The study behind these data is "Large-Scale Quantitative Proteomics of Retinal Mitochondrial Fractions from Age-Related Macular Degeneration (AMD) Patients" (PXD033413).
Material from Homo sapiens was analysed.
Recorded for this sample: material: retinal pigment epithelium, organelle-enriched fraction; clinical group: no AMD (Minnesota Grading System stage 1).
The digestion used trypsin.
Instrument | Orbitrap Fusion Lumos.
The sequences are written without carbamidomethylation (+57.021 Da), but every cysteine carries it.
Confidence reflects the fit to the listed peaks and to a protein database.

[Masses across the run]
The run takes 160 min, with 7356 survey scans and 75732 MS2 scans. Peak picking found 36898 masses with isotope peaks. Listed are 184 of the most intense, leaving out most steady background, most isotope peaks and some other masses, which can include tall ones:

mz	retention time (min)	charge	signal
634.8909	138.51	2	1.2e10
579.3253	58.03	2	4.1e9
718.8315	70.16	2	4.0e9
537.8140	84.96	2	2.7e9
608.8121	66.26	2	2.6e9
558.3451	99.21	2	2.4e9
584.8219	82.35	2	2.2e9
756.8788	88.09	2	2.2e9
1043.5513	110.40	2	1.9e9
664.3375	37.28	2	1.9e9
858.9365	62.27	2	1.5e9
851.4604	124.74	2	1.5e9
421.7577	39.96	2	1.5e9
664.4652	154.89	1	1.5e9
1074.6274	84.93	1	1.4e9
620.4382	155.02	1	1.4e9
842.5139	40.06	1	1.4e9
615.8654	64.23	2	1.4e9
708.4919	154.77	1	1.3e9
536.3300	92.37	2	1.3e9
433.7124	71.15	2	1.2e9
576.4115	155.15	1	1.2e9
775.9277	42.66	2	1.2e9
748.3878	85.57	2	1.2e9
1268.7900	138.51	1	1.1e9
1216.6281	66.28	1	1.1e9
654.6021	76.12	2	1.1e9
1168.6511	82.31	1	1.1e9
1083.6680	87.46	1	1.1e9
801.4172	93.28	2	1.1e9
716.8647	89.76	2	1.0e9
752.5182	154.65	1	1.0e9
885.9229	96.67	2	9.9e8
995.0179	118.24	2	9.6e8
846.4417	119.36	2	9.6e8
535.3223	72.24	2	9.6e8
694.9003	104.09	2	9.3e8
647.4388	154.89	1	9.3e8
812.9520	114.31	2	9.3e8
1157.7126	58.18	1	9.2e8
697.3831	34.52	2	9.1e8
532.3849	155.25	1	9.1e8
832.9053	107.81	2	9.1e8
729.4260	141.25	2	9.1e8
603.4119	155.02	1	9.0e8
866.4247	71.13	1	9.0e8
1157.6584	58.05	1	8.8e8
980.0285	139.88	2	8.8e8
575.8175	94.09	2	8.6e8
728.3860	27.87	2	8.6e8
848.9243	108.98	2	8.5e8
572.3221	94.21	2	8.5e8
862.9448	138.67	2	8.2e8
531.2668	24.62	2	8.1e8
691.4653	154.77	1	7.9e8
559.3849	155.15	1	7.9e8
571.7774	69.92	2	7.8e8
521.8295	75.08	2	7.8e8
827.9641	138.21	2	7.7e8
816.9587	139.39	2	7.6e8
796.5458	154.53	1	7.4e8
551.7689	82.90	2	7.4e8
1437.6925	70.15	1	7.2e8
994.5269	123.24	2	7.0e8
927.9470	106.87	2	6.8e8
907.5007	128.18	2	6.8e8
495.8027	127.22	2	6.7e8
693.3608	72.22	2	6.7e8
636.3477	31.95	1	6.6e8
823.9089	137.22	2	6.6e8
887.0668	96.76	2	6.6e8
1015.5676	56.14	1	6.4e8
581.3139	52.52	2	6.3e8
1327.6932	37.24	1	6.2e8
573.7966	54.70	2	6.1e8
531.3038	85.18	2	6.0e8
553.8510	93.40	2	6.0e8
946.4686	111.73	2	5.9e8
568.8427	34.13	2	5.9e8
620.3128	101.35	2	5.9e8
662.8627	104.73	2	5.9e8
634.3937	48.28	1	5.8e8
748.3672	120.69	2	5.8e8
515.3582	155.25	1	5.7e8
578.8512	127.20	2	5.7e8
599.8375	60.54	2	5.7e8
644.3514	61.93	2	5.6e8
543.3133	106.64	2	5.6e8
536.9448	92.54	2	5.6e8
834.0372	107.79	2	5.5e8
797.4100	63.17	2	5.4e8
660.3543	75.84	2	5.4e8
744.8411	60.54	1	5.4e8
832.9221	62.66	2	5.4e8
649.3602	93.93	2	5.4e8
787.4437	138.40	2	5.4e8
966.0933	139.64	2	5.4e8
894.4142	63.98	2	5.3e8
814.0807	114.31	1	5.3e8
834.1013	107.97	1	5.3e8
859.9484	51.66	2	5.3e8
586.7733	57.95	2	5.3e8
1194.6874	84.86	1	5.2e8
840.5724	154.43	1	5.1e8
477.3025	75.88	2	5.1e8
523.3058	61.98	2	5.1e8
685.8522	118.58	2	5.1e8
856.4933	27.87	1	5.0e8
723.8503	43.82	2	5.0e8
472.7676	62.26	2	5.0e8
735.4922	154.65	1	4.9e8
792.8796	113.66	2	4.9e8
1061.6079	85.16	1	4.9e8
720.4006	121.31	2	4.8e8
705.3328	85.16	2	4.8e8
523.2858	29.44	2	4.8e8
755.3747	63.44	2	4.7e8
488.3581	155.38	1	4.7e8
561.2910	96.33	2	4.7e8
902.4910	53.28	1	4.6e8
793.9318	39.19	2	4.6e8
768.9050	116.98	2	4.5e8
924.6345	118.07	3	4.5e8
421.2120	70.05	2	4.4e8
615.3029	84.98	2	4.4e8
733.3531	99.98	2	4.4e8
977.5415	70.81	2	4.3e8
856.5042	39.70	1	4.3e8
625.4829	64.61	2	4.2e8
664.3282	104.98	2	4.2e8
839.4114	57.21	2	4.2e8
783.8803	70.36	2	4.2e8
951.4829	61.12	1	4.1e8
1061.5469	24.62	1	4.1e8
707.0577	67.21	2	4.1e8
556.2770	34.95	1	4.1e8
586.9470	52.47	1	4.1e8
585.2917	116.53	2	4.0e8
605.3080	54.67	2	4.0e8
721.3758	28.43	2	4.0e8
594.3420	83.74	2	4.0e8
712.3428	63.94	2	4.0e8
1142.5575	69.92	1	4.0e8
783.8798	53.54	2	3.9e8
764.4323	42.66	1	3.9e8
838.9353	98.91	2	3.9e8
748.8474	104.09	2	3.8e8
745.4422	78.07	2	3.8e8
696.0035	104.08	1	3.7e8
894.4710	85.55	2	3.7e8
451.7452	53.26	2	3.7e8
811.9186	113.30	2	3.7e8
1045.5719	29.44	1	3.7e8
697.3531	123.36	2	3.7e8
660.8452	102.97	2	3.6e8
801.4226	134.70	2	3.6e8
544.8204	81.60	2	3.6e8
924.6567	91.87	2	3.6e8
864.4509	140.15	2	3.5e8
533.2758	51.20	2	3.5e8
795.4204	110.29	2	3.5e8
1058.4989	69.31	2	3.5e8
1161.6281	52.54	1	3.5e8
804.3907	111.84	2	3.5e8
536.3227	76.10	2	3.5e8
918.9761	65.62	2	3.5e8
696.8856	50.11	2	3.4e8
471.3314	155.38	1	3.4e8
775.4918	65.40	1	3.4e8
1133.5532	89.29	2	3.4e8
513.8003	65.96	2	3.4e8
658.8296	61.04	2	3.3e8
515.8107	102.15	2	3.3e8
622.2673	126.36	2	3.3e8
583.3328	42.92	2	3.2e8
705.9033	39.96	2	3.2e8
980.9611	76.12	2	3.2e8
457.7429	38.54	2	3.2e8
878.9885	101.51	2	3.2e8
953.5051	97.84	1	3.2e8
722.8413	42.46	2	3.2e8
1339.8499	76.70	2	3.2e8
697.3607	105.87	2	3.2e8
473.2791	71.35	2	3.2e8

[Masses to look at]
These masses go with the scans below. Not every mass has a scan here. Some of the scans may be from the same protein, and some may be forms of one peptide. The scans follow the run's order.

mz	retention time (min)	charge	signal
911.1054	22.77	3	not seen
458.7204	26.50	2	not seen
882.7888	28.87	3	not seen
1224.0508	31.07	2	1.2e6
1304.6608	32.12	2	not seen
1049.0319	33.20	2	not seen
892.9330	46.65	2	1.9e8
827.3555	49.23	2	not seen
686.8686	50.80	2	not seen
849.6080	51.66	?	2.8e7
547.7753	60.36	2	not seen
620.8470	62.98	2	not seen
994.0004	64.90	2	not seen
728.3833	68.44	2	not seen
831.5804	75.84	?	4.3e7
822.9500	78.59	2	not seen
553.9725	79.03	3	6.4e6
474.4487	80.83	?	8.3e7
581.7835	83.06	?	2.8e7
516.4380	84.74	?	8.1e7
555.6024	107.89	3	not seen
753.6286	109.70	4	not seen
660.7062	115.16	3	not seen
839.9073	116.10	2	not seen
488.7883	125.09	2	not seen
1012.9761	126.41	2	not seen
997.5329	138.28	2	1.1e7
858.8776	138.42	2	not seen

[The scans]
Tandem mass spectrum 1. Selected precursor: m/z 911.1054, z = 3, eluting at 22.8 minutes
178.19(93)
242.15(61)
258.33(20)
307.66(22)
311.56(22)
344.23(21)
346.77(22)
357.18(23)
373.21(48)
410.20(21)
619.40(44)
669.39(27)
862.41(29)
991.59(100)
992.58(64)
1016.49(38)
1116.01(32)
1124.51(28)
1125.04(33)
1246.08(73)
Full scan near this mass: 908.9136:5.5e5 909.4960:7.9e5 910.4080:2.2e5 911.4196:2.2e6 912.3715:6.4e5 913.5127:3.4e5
Assignment: IQDQSEEEEEEEKHPPKPAKPEK
Conf.: 90%
Source protein: ATP-binding cassette sub-family F member 1 (ABCF1, Q8NE71)
Fragment ions: b2 (242.15), b3 (357.18), y3 (373.21), y6 (669.39), y9 (991.59), b19^2 (1116.01)

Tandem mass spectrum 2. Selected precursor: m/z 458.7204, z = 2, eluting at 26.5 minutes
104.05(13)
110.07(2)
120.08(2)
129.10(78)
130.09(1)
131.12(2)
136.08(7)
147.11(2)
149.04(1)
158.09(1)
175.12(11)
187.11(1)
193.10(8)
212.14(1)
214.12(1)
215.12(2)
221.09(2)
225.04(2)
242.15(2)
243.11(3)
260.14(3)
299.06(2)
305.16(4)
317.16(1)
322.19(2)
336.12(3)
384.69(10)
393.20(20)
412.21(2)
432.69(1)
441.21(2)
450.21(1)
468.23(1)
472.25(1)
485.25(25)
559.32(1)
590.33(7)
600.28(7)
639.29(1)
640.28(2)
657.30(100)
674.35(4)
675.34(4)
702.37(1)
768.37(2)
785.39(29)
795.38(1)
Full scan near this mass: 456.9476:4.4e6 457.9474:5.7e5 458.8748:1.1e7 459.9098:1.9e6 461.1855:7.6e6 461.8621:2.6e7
Assignment: MKGDYFR
Conf.: 99%
Source protein: 14-3-3 protein beta/alpha (YWHAB, P31946) (or a close relative)
Fragment ions: imm M (104.05), imm F (120.08), imm Y (136.08), y1-NH3 (158.09), y1 (175.12), b2-NH3 (243.11), b2 (260.14), y2-NH3 (305.16), b3 (317.16), y2 (322.19), int GDY (336.12), y6-NH3^2 (384.69), y6^2 (393.20), p-NH3^2 (450.21), y3-NH3 (468.23), y3 (485.25), y4 (600.28), y5-H2O (639.29), y5-NH3 (640.28), y5 (657.30), y6-NH3 (768.37), y6 (785.39)

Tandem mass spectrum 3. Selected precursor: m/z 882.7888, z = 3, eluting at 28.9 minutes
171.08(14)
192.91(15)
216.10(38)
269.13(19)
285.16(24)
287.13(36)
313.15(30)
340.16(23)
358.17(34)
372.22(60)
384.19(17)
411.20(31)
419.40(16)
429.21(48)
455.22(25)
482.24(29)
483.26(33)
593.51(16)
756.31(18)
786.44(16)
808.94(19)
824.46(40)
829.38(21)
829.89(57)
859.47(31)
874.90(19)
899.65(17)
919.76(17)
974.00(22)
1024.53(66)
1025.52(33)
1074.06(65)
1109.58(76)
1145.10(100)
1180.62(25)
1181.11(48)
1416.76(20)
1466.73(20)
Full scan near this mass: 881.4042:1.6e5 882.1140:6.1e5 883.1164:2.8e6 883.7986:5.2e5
Assignment: SGAAAAAVTTETAQHAQGAKPQVQPQK
Conf.: 90%
Source protein: Ferrochelatase, mitochondrial (FECH, P22830)
Fragment ions: b3 (216.10), b4-H2O (269.13), int AAAA (285.16), b4 (287.13), b5-H2O (340.16), b5 (358.17), y3 (372.22), b6-H2O (411.20), b6 (429.21), b7-H2O (482.24), y4-NH3 (483.26), y7 (824.46), y18^2 (974.00), y19^2 (1024.53), b23^2 (1074.06), y21^2 (1109.58), y22^2 (1145.10), y23^2 (1180.62), y13 (1416.76)

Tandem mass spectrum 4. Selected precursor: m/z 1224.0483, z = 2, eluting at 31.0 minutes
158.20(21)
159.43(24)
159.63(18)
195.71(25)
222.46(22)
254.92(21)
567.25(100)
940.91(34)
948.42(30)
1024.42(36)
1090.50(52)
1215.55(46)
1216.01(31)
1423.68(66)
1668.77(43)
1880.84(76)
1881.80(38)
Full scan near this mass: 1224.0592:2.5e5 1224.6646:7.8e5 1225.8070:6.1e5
Assignment: HGKEDPDNMPHVGGNTWAGGTGGR
Conf.: 60%
Source protein: von Willebrand factor A domain-containing protein 8 (VWA8, A3KMH1), if the peptide is right
Fragment ions: b5 (567.25), b9 (1024.42), y12 (1090.50), y15 (1423.68), y17 (1668.77), y19 (1880.84)

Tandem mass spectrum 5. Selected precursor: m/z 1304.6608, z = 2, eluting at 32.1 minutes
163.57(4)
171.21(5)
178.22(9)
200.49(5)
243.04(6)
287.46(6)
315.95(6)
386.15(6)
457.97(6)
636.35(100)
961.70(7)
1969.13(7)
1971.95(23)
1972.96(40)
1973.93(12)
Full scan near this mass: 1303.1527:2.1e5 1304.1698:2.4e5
Assignment: CCVNPFLYAFIGVKFRNDLFK
Conf.: 60%
Source protein: C-C chemokine receptor type 7 (CCR7, P32248), if the peptide is right
Fragment ions: y5 (636.35), b16 (1972.96)

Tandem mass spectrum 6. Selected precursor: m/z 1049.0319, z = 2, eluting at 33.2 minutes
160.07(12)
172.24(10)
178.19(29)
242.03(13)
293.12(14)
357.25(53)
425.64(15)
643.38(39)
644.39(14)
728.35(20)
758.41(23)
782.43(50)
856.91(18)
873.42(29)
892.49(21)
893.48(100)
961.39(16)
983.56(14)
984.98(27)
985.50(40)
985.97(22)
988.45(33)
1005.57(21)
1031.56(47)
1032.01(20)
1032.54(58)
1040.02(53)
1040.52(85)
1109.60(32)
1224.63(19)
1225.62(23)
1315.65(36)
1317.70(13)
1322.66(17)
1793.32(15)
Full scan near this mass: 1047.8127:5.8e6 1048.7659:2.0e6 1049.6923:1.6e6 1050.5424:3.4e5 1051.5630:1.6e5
Assignment: RRKPEDVLDDDDAGSAPLK
Conf.: 90%
Source protein: Basigin (BSG, P35613)
Fragment ions: y3 (357.25), y7 (643.38), y8 (758.41), b6 (782.43), y9 (873.42), y10 (988.45), p-H2O^2 (1040.02), p-NH3^2 (1040.52), b9 (1109.60), b10 (1224.63), y13 (1315.65)

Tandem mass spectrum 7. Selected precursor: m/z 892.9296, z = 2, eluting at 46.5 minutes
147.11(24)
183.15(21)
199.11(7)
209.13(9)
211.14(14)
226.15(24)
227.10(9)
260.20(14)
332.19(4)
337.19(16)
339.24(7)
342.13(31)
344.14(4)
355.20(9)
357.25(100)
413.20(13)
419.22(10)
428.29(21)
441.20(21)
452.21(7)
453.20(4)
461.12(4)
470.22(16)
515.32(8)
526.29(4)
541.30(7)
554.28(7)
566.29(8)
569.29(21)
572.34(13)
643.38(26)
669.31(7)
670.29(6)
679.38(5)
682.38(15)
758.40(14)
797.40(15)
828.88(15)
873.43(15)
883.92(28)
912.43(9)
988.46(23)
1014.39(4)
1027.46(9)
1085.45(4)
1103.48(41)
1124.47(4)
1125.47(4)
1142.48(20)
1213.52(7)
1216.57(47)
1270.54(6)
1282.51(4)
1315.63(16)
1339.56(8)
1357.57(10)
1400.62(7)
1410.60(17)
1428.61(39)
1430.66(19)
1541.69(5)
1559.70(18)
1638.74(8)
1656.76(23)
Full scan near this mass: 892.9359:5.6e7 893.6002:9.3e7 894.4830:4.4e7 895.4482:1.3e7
Relative to scan 6, the neutral mass is about 312.20 Da lighter. Recurring here: that scan's y3, y7, y8, y9, y10 and y13. Shifted by that mass: scan 6's b6 to 470.22 (b4 here), b9 to 797.40 (b7 here), b10 to 912.43 (b8 here).
Assignment: KPEDVLDDDDAGSAPLK
Conf.: 99%
Source protein: Basigin (BSG, P35613)
Fragment ions: y1 (147.11), int PL-CO (183.15), int PE-CO (199.11), b2-NH3 (209.13), int PL (211.14), b2 (226.15), int PE (227.10), y2 (260.20), b3-H2O (337.19), y3-H2O (339.24), int PED (342.13), int EDV (344.14), b3 (355.20), y3 (357.25), y4 (428.29), int PEDV (441.20), b4-H2O (452.21), b4-NH3 (453.20), int DDDD (461.12), b4 (470.22), y5 (515.32), a5 (541.30), int PEDVL (554.28), b5 (569.29), y6 (572.34), y7 (643.38), int PEDVLD (669.31), b13-H2O^2 (670.29), b6 (682.38), y8 (758.40), b7 (797.40), y16^2 (828.88), y9 (873.43), p-H2O^2 (883.92), b8 (912.43), y10 (988.46), b9 (1027.46), y11 (1103.48), b10-H2O (1124.47), b10-NH3 (1125.47), b10 (1142.48), b11 (1213.52), y12 (1216.57), b12 (1270.54), y13 (1315.63), b13-H2O (1339.56), b13 (1357.57), a14 (1400.62), b14-H2O (1410.60), b14 (1428.61), y14 (1430.66), y15-H2O (1541.69), y15 (1559.70), b16 (1638.74), y16 (1656.76)

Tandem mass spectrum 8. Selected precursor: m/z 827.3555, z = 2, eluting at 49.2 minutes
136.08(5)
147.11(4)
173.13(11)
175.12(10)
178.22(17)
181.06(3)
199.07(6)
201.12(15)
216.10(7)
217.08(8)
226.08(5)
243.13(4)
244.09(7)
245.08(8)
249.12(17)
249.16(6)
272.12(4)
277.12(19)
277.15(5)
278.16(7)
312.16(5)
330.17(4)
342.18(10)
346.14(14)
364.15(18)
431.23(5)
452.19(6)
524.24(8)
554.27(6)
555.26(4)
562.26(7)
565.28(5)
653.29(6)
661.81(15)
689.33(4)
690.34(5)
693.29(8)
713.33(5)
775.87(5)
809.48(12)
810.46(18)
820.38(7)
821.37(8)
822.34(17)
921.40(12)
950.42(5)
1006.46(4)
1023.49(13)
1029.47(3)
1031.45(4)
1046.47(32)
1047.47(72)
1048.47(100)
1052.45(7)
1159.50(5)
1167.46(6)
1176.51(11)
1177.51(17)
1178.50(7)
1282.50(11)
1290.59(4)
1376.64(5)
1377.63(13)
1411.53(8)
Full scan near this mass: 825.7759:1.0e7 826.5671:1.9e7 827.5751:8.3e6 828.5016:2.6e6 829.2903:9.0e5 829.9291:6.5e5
Assignment: GVDEDDPVNSAYNMK
Conf.: 90%
Source protein: Spatacsin (SPG11, Q96JI7)
Fragment ions: imm Y (136.08), y1 (147.11), b3 (272.12), y2 (278.16), y4 (555.26), y6 (713.33), y9-NH3 (1006.46), y9 (1023.49)
Likely co-fragmented peptide: NEEDDMVEMEEER, charge 2, m/z 827.81; its peaks: y1 (175.12), b2 (244.09), y5 (693.29), y7 (921.40), y8 (1052.45), y9 (1167.46), y10 (1282.50), y11 (1411.53)

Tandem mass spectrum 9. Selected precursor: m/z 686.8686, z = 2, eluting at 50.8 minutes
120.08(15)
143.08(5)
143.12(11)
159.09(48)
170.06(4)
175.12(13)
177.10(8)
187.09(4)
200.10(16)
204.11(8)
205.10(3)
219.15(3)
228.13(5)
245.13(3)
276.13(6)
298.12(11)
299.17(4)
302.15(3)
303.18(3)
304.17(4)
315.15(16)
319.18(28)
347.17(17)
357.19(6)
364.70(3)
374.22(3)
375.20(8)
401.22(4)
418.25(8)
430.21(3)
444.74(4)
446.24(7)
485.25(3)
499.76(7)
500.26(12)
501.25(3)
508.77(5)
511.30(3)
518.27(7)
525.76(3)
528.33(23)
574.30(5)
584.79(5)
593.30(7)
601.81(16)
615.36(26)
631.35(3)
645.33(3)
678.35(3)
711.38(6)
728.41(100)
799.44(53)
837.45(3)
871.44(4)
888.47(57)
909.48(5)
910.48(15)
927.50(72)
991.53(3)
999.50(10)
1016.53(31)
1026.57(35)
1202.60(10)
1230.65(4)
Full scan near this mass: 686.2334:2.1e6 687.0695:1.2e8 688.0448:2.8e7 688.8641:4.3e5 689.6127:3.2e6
Assignment: AAGFVQAPLSQQR
Conf.: 99%
Source protein: Basigin (BSG, P35613)
Fragment ions: imm F (120.08), b2 (143.08), y1 (175.12), int GF-CO (177.10), b3 (200.10), int GF (205.10), int VQ (228.13), int AGF (276.13), int VQA (299.17), y2 (303.18), int GFV (304.17), a4 (319.18), b4 (347.17), y6^2 (364.70), int FVQ (375.20), a5 (418.25), b5 (446.24), y4-H2O (500.26), y4-NH3 (501.25), y4 (518.27), b6 (574.30), y5 (631.35), p-NH3^2 (678.35), y6-NH3 (711.38), y6 (728.41), y7 (799.44), y8-H2O (909.48), y8-NH3 (910.48), y8 (927.50), y9 (1026.57), y11 (1230.65)

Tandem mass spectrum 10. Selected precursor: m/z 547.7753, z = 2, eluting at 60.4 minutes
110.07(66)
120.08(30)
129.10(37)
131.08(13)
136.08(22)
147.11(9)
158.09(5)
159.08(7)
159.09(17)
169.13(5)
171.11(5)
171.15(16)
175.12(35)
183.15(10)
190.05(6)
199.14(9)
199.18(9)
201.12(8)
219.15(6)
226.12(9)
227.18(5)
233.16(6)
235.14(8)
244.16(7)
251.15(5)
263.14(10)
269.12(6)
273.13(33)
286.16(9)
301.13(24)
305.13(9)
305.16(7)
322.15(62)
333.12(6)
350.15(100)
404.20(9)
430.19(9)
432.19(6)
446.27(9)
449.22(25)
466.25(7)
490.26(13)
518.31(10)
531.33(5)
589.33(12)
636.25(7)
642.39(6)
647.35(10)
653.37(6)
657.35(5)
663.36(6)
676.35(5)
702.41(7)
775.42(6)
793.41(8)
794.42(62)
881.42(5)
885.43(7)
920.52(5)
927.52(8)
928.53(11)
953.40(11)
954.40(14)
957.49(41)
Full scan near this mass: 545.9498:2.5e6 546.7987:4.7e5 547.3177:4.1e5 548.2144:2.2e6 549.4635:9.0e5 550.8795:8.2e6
Assignment: HYFEVLMR
Conf.: 99%
Source protein: Spatacsin (SPG11, Q96JI7)
Fragment ions: imm H (110.07), imm F (120.08), imm Y (136.08), y1-NH3 (158.09), y1 (175.12), y4-NH3^2 (251.15), a2 (273.13), b2 (301.13), b3-H2O (430.19), y4 (518.31), y5 (647.35), y6 (794.42), y7 (957.49)

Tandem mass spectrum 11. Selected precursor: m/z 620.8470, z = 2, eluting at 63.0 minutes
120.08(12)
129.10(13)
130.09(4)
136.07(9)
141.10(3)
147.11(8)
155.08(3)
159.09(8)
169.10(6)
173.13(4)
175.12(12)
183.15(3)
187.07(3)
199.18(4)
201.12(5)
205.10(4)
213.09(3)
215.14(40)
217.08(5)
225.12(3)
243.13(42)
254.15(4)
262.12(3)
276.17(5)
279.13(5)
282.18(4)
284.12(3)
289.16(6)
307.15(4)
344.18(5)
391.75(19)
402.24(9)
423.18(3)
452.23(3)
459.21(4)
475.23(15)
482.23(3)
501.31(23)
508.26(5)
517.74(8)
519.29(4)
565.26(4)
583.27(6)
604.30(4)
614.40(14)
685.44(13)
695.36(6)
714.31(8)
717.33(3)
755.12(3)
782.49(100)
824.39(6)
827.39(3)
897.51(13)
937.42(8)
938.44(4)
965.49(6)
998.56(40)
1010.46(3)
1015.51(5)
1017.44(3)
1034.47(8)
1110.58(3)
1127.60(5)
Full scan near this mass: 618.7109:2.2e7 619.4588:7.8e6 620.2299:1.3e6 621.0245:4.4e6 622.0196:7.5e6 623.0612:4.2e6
Assignment: LETDPAIVINR
Conf.: 99%
Source protein: Phosphopantothenate--cysteine ligase (PPCS, Q9HAB8)
Fragment ions: int PA-CO (141.10), int PA (169.10), y1 (175.12), int DP (213.09), a2 (215.14), int TD (217.08), b2-H2O (225.12), b2 (243.13), int PAI (282.18), int DPA (284.12), y2 (289.16), b3 (344.18), y7^2 (391.75), y3 (402.24), b4 (459.21), y4 (501.31), y5 (614.40), y6 (685.44), y7 (782.49), y8 (897.51), y9 (998.56), y10-NH3 (1110.58), y10 (1127.60)

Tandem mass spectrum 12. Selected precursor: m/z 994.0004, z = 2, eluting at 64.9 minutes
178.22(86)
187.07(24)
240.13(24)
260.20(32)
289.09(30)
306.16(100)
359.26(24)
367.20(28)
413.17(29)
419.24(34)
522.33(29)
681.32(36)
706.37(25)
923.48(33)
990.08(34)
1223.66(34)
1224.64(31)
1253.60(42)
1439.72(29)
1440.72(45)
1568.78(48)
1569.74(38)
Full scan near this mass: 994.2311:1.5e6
Assignment: PAHIESEGSGVCQLYVLK
Conf.: 90%
Source protein: von Willebrand factor A domain-containing protein 8 (VWA8, A3KMH1)
Fragment ions: y2 (260.20), b3 (306.16), y3 (359.26), b4 (419.24), y4 (522.33), y11 (1223.66), y13 (1439.72), y13 iso1 (1440.72), y14 (1568.78)

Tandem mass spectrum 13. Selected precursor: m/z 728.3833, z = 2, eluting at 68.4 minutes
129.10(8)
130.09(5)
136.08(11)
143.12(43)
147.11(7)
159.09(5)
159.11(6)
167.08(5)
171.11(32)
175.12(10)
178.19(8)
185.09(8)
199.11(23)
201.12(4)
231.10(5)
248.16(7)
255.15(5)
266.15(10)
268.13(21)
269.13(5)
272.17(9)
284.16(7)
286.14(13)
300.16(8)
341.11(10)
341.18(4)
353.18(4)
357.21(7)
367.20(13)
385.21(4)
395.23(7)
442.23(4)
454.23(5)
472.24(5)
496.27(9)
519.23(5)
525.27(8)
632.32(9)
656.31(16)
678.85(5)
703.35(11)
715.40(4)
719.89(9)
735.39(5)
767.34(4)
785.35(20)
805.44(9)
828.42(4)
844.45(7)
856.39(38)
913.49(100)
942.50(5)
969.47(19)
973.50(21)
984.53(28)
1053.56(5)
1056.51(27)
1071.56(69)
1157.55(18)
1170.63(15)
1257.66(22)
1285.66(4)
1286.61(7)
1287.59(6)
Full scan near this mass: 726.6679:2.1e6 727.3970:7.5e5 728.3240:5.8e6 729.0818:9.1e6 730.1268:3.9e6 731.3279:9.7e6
Assignment: TPSVSAPLALSCPR
Conf.: 99%
Source protein: LIM domain-containing protein 1 (LIMD1, Q9UGP4)
Fragment ions: int PS-H2O (167.08), a2 (171.11), y1 (175.12), int PS (185.09), b2 (199.11), int LS (201.12), y2-NH3 (255.15), int PSV-H2O (266.15), b3-H2O (268.13), y2 (272.17), int PSV (284.16), b3 (286.14), a4 (357.21), b4-H2O (367.20), b4 (385.21), int PSVSA (442.23), b5-H2O (454.23), b5 (472.24), y4 (519.23), b6-H2O (525.27), y5 (632.32), y6 (703.35), y8 (913.49), y9 (984.53), y10-H2O (1053.56), y10 (1071.56), y11 (1170.63), y12 (1257.66)

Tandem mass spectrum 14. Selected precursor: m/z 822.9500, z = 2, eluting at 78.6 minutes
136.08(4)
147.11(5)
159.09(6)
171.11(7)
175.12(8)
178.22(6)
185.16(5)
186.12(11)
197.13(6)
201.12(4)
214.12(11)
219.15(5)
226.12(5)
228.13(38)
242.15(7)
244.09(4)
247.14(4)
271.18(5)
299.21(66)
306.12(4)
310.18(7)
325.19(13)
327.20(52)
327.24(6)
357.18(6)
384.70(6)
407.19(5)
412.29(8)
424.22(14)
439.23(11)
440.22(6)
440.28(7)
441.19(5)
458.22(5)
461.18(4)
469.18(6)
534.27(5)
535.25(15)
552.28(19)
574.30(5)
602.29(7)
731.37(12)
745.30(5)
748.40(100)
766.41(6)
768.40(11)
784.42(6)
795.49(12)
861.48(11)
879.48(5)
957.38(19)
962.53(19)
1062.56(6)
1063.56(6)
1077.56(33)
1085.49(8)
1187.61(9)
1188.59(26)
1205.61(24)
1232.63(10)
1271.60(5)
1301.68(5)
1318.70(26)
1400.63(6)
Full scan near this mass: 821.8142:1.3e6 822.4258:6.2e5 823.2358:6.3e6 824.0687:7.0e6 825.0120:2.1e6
Assignment: IGGVIQDTLPVQNYK
Conf.: 99%
Source protein: Spatacsin (SPG11, Q96JI7)
Fragment ions: imm Y (136.08), y1 (147.11), b2 (171.11), int PV (197.13), int GGV (214.12), b3 (228.13), int IQ (242.15), int QD (244.09), a4 (299.21), y2 (310.18), int PVQ (325.19), b4 (327.20), int IQD (357.18), y3-NH3 (407.19), a5 (412.29), y3 (424.22), int PVQN (439.23), b5 (440.28), int IQDT (458.22), y4-H2O (534.27), y4-NH3 (535.25), y4 (552.28), int PVQNY (602.29), y6-NH3 (731.37), y6 (748.40), y14^2 (766.41), b8 (784.42), y7 (861.48), b9-H2O (879.48), y8 (962.53), y9 (1077.56), y10-H2O (1187.61), y10-NH3 (1188.59), y10 (1205.61), y11-NH3 (1301.68), y11 (1318.70)

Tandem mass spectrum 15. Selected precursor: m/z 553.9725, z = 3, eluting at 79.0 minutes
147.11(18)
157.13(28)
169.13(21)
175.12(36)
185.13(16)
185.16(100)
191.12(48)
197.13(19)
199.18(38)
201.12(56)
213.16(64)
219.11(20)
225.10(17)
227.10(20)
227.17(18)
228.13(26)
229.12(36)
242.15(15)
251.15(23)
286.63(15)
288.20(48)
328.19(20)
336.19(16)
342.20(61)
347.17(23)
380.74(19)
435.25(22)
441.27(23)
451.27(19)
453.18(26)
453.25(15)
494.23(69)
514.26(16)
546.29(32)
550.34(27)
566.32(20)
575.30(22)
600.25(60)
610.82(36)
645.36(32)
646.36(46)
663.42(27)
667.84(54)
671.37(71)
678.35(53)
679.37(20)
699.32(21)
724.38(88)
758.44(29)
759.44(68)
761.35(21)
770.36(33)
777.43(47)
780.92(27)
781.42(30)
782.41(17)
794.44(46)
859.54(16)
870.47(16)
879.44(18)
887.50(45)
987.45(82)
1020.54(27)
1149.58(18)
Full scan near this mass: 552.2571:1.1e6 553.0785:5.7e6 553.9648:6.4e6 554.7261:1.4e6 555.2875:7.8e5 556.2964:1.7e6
Assignment: VLLNAEDKVFNEIR
Conf.: 99%
Source protein: Vacuolar protein sorting-associated protein 33B (VPS33B, Q9H267)
Fragment ions: y1 (175.12), a2 (185.16), b2 (213.16), y2 (288.20), y4-NH3 (514.26), y9^2 (575.30), y10^2 (610.82), y11^2 (667.84), y5 (678.35), y12^2 (724.38), y6 (777.43), y13^2 (780.92), y13^2 iso1 (781.42), y8 (1020.54), y9 (1149.58)
Likely co-fragmented peptide: ISHLVLPVQPENALK, charge 3, m/z 553.33; its peaks: y1 (147.11), b2 (201.12), b4 (451.27), b5 (550.34), b6 (663.42), y6 (671.37), b8 (859.54)

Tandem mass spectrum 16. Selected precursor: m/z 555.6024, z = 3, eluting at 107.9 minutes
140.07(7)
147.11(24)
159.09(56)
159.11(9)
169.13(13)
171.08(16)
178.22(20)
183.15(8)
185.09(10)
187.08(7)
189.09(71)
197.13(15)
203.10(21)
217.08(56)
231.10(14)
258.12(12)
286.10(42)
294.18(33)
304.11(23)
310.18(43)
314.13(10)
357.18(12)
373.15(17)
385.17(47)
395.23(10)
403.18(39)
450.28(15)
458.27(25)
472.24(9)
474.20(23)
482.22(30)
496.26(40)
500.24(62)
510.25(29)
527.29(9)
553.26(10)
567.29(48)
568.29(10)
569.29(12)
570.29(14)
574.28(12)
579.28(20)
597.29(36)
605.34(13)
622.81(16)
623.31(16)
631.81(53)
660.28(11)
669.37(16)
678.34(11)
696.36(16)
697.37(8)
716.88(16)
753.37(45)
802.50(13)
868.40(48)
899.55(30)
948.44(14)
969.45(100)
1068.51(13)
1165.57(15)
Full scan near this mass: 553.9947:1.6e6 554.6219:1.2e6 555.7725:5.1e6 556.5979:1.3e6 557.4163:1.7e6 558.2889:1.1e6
Assignment: SESVPPVTDWAWYK
Conf.: 99%
Source protein: Basigin (BSG, P35613)
Fragment ions: y1 (147.11), imm W (159.09), int VP-CO (169.13), a2 (189.09), int VP (197.13), b2 (217.08), int WA (258.12), b3-H2O (286.10), int VPP (294.18), b3 (304.11), y2 (310.18), int DWA (373.15), b4-H2O (385.17), int PPVT (395.23), b4 (403.18), a5 (472.24), int TDWA (474.20), b5-H2O (482.22), y3 (496.26), b5 (500.24), int PPVTD (510.25), y4 (567.29), a6 (569.29), y9-H2O^2 (574.28), b6-H2O (579.28), b6 (597.29), y10-H2O^2 (622.81), y10-H2O^2 iso1 (623.31), y10^2 (631.81), b7-H2O (678.34), b7 (696.36), y5 (753.37), y6 (868.40), y7 (969.45), y8 (1068.51), y9 (1165.57)

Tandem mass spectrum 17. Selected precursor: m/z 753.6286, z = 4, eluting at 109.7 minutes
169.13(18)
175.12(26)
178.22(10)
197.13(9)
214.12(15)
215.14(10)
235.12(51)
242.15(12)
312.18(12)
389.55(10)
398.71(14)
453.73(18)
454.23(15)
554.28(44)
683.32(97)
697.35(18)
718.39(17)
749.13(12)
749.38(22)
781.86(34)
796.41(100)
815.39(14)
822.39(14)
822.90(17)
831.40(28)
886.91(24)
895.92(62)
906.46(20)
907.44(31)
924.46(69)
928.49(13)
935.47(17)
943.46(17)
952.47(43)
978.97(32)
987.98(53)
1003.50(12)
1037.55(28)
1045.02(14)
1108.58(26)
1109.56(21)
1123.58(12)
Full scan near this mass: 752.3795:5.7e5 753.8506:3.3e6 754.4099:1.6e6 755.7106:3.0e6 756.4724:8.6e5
Assignment: HPVEELLDSYHNQVELALQIENQHR
Conf.: 99%
Source protein: Phosphatidylinositol 4-phosphate 3-kinase C2 domain-containing subunit alpha (PIK3C2A, O00443)
Fragment ions: int PV-CO (169.13), y1 (175.12), int PV (197.13), b2 (235.12), int LQ (242.15), y2 (312.18), y6^2 (398.71), y7-H2O^2 (453.73), y7-NH3^2 (454.23), y4 (554.28), y5 (683.32), p-H2O^4 (749.13), p-H2O^4 iso1 (749.38), b13^2 (781.86), y6 (796.41), b14-H2O^2 (822.39), b14-H2O^2 iso1 (822.90), b14^2 (831.40), b15-H2O^2 (886.91), b15^2 (895.92), y7-H2O (906.46), y7-NH3 (907.44), y7 (924.46), b16-H2O^2 (943.46), b16^2 (952.47), b17-H2O^2 (978.97), b17^2 (987.98), y8 (1037.55), y9 (1108.58)

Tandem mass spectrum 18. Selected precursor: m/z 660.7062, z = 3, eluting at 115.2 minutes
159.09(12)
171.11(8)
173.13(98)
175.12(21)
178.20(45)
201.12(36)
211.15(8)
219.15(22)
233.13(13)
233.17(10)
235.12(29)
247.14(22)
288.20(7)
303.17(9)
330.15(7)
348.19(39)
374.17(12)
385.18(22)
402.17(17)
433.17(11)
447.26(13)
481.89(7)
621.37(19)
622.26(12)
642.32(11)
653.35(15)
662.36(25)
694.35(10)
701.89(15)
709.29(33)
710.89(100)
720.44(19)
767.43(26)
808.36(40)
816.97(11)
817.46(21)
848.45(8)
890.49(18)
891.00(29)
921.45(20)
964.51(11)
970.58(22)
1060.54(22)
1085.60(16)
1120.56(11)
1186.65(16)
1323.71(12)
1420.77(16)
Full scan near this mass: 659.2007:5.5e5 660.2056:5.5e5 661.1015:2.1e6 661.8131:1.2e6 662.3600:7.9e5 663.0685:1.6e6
Assignment: SLFVLPHTDHLVGYIIR
Conf.: 99%
Source protein: Trafficking protein particle complex subunit 11 (TRAPPC11, Q7Z392)
Fragment ions: a2 (173.13), y1 (175.12), b2 (201.12), int LP (211.15), int FV-CO (219.15), int PH (235.12), int FV (247.14), y2 (288.20), b3 (348.19), b4 (447.26), y5 (621.37), y11-H2O^2 (653.35), y11^2 (662.36), y12-H2O^2 (701.89), y12^2 (710.89), y6 (720.44), y13^2 (767.43), y14^2 (816.97), y15^2 (890.49), y15^2 iso1 (891.00), y8 (970.58), y9 (1085.60), y10 (1186.65), y11 (1323.71), y12 (1420.77)

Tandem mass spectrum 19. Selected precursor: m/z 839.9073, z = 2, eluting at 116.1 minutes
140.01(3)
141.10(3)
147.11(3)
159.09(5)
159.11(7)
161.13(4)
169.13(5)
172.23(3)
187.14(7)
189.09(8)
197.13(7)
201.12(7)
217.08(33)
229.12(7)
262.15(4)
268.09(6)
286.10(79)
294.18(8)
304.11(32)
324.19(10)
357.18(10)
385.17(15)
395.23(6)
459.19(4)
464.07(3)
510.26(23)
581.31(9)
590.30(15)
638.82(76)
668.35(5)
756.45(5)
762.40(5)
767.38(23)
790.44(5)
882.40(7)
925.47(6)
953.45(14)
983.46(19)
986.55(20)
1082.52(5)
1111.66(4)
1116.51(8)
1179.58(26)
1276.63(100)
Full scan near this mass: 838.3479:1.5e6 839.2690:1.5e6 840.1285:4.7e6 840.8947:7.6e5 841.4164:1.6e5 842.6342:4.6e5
Assignment: no peptide assigned

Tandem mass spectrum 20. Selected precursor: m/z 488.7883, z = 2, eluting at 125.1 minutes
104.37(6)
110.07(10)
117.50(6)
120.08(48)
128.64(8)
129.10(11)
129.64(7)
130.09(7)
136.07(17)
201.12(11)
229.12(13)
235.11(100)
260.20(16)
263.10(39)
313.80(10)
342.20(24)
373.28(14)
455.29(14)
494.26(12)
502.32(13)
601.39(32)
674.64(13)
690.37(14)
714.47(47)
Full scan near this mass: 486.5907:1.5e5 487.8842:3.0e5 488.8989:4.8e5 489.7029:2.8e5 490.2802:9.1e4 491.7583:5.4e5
Assignment: DFLVEILK
Conf.: 99%
Source protein: Spatacsin (SPG11, Q96JI7)
Fragment ions: imm F (120.08), y1-H2O (129.10), y1-NH3 (130.09), int VE-CO (201.12), int VE (229.12), a2 (235.11), y2 (260.20), b2 (263.10), int LVE (342.20), y3 (373.28), int LVEI (455.29), y4 (502.32), y5 (601.39), y6 (714.47)

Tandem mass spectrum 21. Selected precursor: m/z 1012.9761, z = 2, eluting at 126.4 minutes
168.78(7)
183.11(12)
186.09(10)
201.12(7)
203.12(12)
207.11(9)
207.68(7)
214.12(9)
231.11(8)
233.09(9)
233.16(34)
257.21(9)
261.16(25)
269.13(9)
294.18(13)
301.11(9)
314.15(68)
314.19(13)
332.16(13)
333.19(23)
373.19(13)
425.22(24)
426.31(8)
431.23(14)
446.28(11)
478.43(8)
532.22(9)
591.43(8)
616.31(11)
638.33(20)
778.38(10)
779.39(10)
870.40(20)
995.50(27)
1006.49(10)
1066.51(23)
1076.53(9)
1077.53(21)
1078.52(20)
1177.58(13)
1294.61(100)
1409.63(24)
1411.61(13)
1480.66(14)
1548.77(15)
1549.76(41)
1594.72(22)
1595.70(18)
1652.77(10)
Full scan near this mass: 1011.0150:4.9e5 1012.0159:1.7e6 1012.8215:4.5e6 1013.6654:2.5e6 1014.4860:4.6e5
Assignment: VTMVNADPMGEEINVMFK
Conf.: 99%
Source protein: Phosphatidylinositol 4-phosphate 3-kinase C2 domain-containing subunit alpha (PIK3C2A, O00443)
Fragment ions: b2-H2O (183.11), int NA (186.09), b2 (201.12), int MV-CO (203.12), int VN (214.12), int MV (231.11), int TM (233.09), y2 (294.18), int NAD (301.11), b3-H2O (314.15), b3 (332.16), y3 (425.22), b4 (431.23), b6 (616.31), y5 (638.33), y9 (1066.51), y11 (1294.61), y12 (1409.63), y13 (1480.66), y14 (1594.72)

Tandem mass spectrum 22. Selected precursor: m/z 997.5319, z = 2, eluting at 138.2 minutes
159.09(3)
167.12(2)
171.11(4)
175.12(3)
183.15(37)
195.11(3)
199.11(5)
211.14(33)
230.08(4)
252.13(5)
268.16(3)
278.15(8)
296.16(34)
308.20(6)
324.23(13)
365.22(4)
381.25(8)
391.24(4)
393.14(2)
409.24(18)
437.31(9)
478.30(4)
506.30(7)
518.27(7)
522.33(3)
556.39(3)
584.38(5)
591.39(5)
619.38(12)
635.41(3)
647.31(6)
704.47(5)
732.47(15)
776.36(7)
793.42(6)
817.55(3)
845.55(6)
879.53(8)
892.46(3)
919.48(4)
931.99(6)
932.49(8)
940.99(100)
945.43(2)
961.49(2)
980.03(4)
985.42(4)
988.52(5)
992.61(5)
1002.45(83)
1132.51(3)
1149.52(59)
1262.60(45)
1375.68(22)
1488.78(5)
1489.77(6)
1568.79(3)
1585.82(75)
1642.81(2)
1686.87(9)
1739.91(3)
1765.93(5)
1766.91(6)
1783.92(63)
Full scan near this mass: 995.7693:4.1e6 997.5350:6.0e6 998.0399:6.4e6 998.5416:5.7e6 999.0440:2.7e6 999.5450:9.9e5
Assignment: LPPTPLLLFPEEEATNGR
Conf.: 99%
Source protein: Lipid droplet-regulating VLDL assembly factor AUP1 (AUP1, Q9Y679)
Fragment ions: int PP-CO (167.12), int PT-CO (171.11), y1 (175.12), a2 (183.15), int PP (195.11), int PT (199.11), b2 (211.14), int PPT-H2O (278.15), int PPT (296.16), b3 (308.20), int PLL (324.23), a4 (381.25), b4-H2O (391.24), b4 (409.24), int PLLL (437.31), a5 (478.30), b5 (506.30), y5 (518.27), int PTPLL (522.33), int PLLLF (584.38), a6 (591.39), b6 (619.38), int PTPLLL (635.41), y6 (647.31), a7 (704.47), b7 (732.47), y7 (776.36), y14^2 (793.42), a8 (817.55), b8 (845.55), y16^2 (892.46), y17-H2O^2 (931.99), y17-H2O^2 iso1 (932.49), y17^2 (940.99), y9-NH3 (985.42), p-H2O^2 (988.52), b9 (992.61), y9 (1002.45), y10 (1149.52), y11 (1262.60), y12 (1375.68), y13 (1488.78), y13 iso1 (1489.77), y14-NH3 (1568.79), y14 (1585.82), y15 (1686.87), y16-H2O (1765.93), y16-NH3 (1766.91), y16 (1783.92)

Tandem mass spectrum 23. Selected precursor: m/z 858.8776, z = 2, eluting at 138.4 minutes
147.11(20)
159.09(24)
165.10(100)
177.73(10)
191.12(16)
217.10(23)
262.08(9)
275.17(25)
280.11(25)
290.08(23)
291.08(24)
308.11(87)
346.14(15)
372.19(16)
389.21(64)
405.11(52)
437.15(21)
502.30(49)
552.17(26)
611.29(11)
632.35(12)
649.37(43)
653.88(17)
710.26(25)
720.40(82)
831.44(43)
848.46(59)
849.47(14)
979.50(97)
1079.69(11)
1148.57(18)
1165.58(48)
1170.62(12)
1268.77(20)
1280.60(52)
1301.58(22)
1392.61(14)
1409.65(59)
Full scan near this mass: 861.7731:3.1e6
Assignment: FCEDWMQAFLNGAK
Conf.: 99%
Source protein: Protein Njmu-R1 (C17orf75, Q9HAS0)
Fragment ions: y1 (147.11), imm W (159.09), y3 (275.17), a2 (280.11), int CE (290.08), b2 (308.11), y4-NH3 (372.19), y4 (389.21), int CED (405.11), b3 (437.15), y5 (502.30), b4 (552.17), y6-NH3 (632.35), y6 (649.37), y7 (720.40), y8-NH3 (831.44), y8 (848.46), y9 (979.50), y10 (1165.58), y11 (1280.60), y12-NH3 (1392.61), y12 (1409.65)

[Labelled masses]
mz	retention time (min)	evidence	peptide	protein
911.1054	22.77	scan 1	IQDQSEEEEEEEKHPPKPAKPEK	ABCF1
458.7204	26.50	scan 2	MKGDYFR	YWHAB (or a close relative)
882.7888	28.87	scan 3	SGAAAAAVTTETAQHAQGAKPQVQPQK	FECH
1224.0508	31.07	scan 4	HGKEDPDNMPHVGGNTWAGGTGGR (uncertain)	VWA8, if the peptide is right
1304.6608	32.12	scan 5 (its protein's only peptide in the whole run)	CCVNPFLYAFIGVKFRNDLFK (uncertain)	CCR7, if the peptide is right (rests on one peptide)
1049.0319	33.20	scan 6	RRKPEDVLDDDDAGSAPLK	BSG
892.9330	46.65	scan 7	KPEDVLDDDDAGSAPLK	BSG
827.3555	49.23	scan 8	GVDEDDPVNSAYNMK	SPG11
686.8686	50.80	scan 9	AAGFVQAPLSQQR	BSG
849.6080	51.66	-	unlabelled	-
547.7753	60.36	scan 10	HYFEVLMR	SPG11
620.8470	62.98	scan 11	LETDPAIVINR	PPCS
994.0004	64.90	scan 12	PAHIESEGSGVCQLYVLK	VWA8
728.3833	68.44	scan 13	TPSVSAPLALSCPR	LIMD1
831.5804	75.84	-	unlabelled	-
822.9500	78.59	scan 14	IGGVIQDTLPVQNYK	SPG11
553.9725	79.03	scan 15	VLLNAEDKVFNEIR	VPS33B
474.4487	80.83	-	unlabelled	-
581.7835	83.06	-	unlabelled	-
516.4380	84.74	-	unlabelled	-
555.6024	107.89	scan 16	SESVPPVTDWAWYK	BSG
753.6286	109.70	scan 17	HPVEELLDSYHNQVELALQIENQHR	PIK3C2A
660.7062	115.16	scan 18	SLFVLPHTDHLVGYIIR	TRAPPC11
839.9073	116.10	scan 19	unlabelled	-
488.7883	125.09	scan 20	DFLVEILK	SPG11
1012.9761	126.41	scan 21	VTMVNADPMGEEINVMFK	PIK3C2A
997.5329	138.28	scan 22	LPPTPLLLFPEEEATNGR	AUP1
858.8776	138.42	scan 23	FCEDWMQAFLNGAK	C17orf75

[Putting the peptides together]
- Scans 6, 7, 9 and 16: 4 peptides of Basigin (BSG, P35613). These scans cover residues 22-34, 244-257 and 348-366 of its 385 residues.
- Scans 8, 10, 14 and 20: 4 peptides of Spatacsin (SPG11, Q96JI7). These scans cover residues 312-326, 770-777, 967-981 and 2183-2190 of its 2443 residues.
- Scans 17 and 21: 2 peptides of Phosphatidylinositol 4-phosphate 3-kinase C2 domain-containing subunit alpha (PIK3C2A, O00443). These scans cover residues 548-572 and 1121-1138 of its 1686 residues.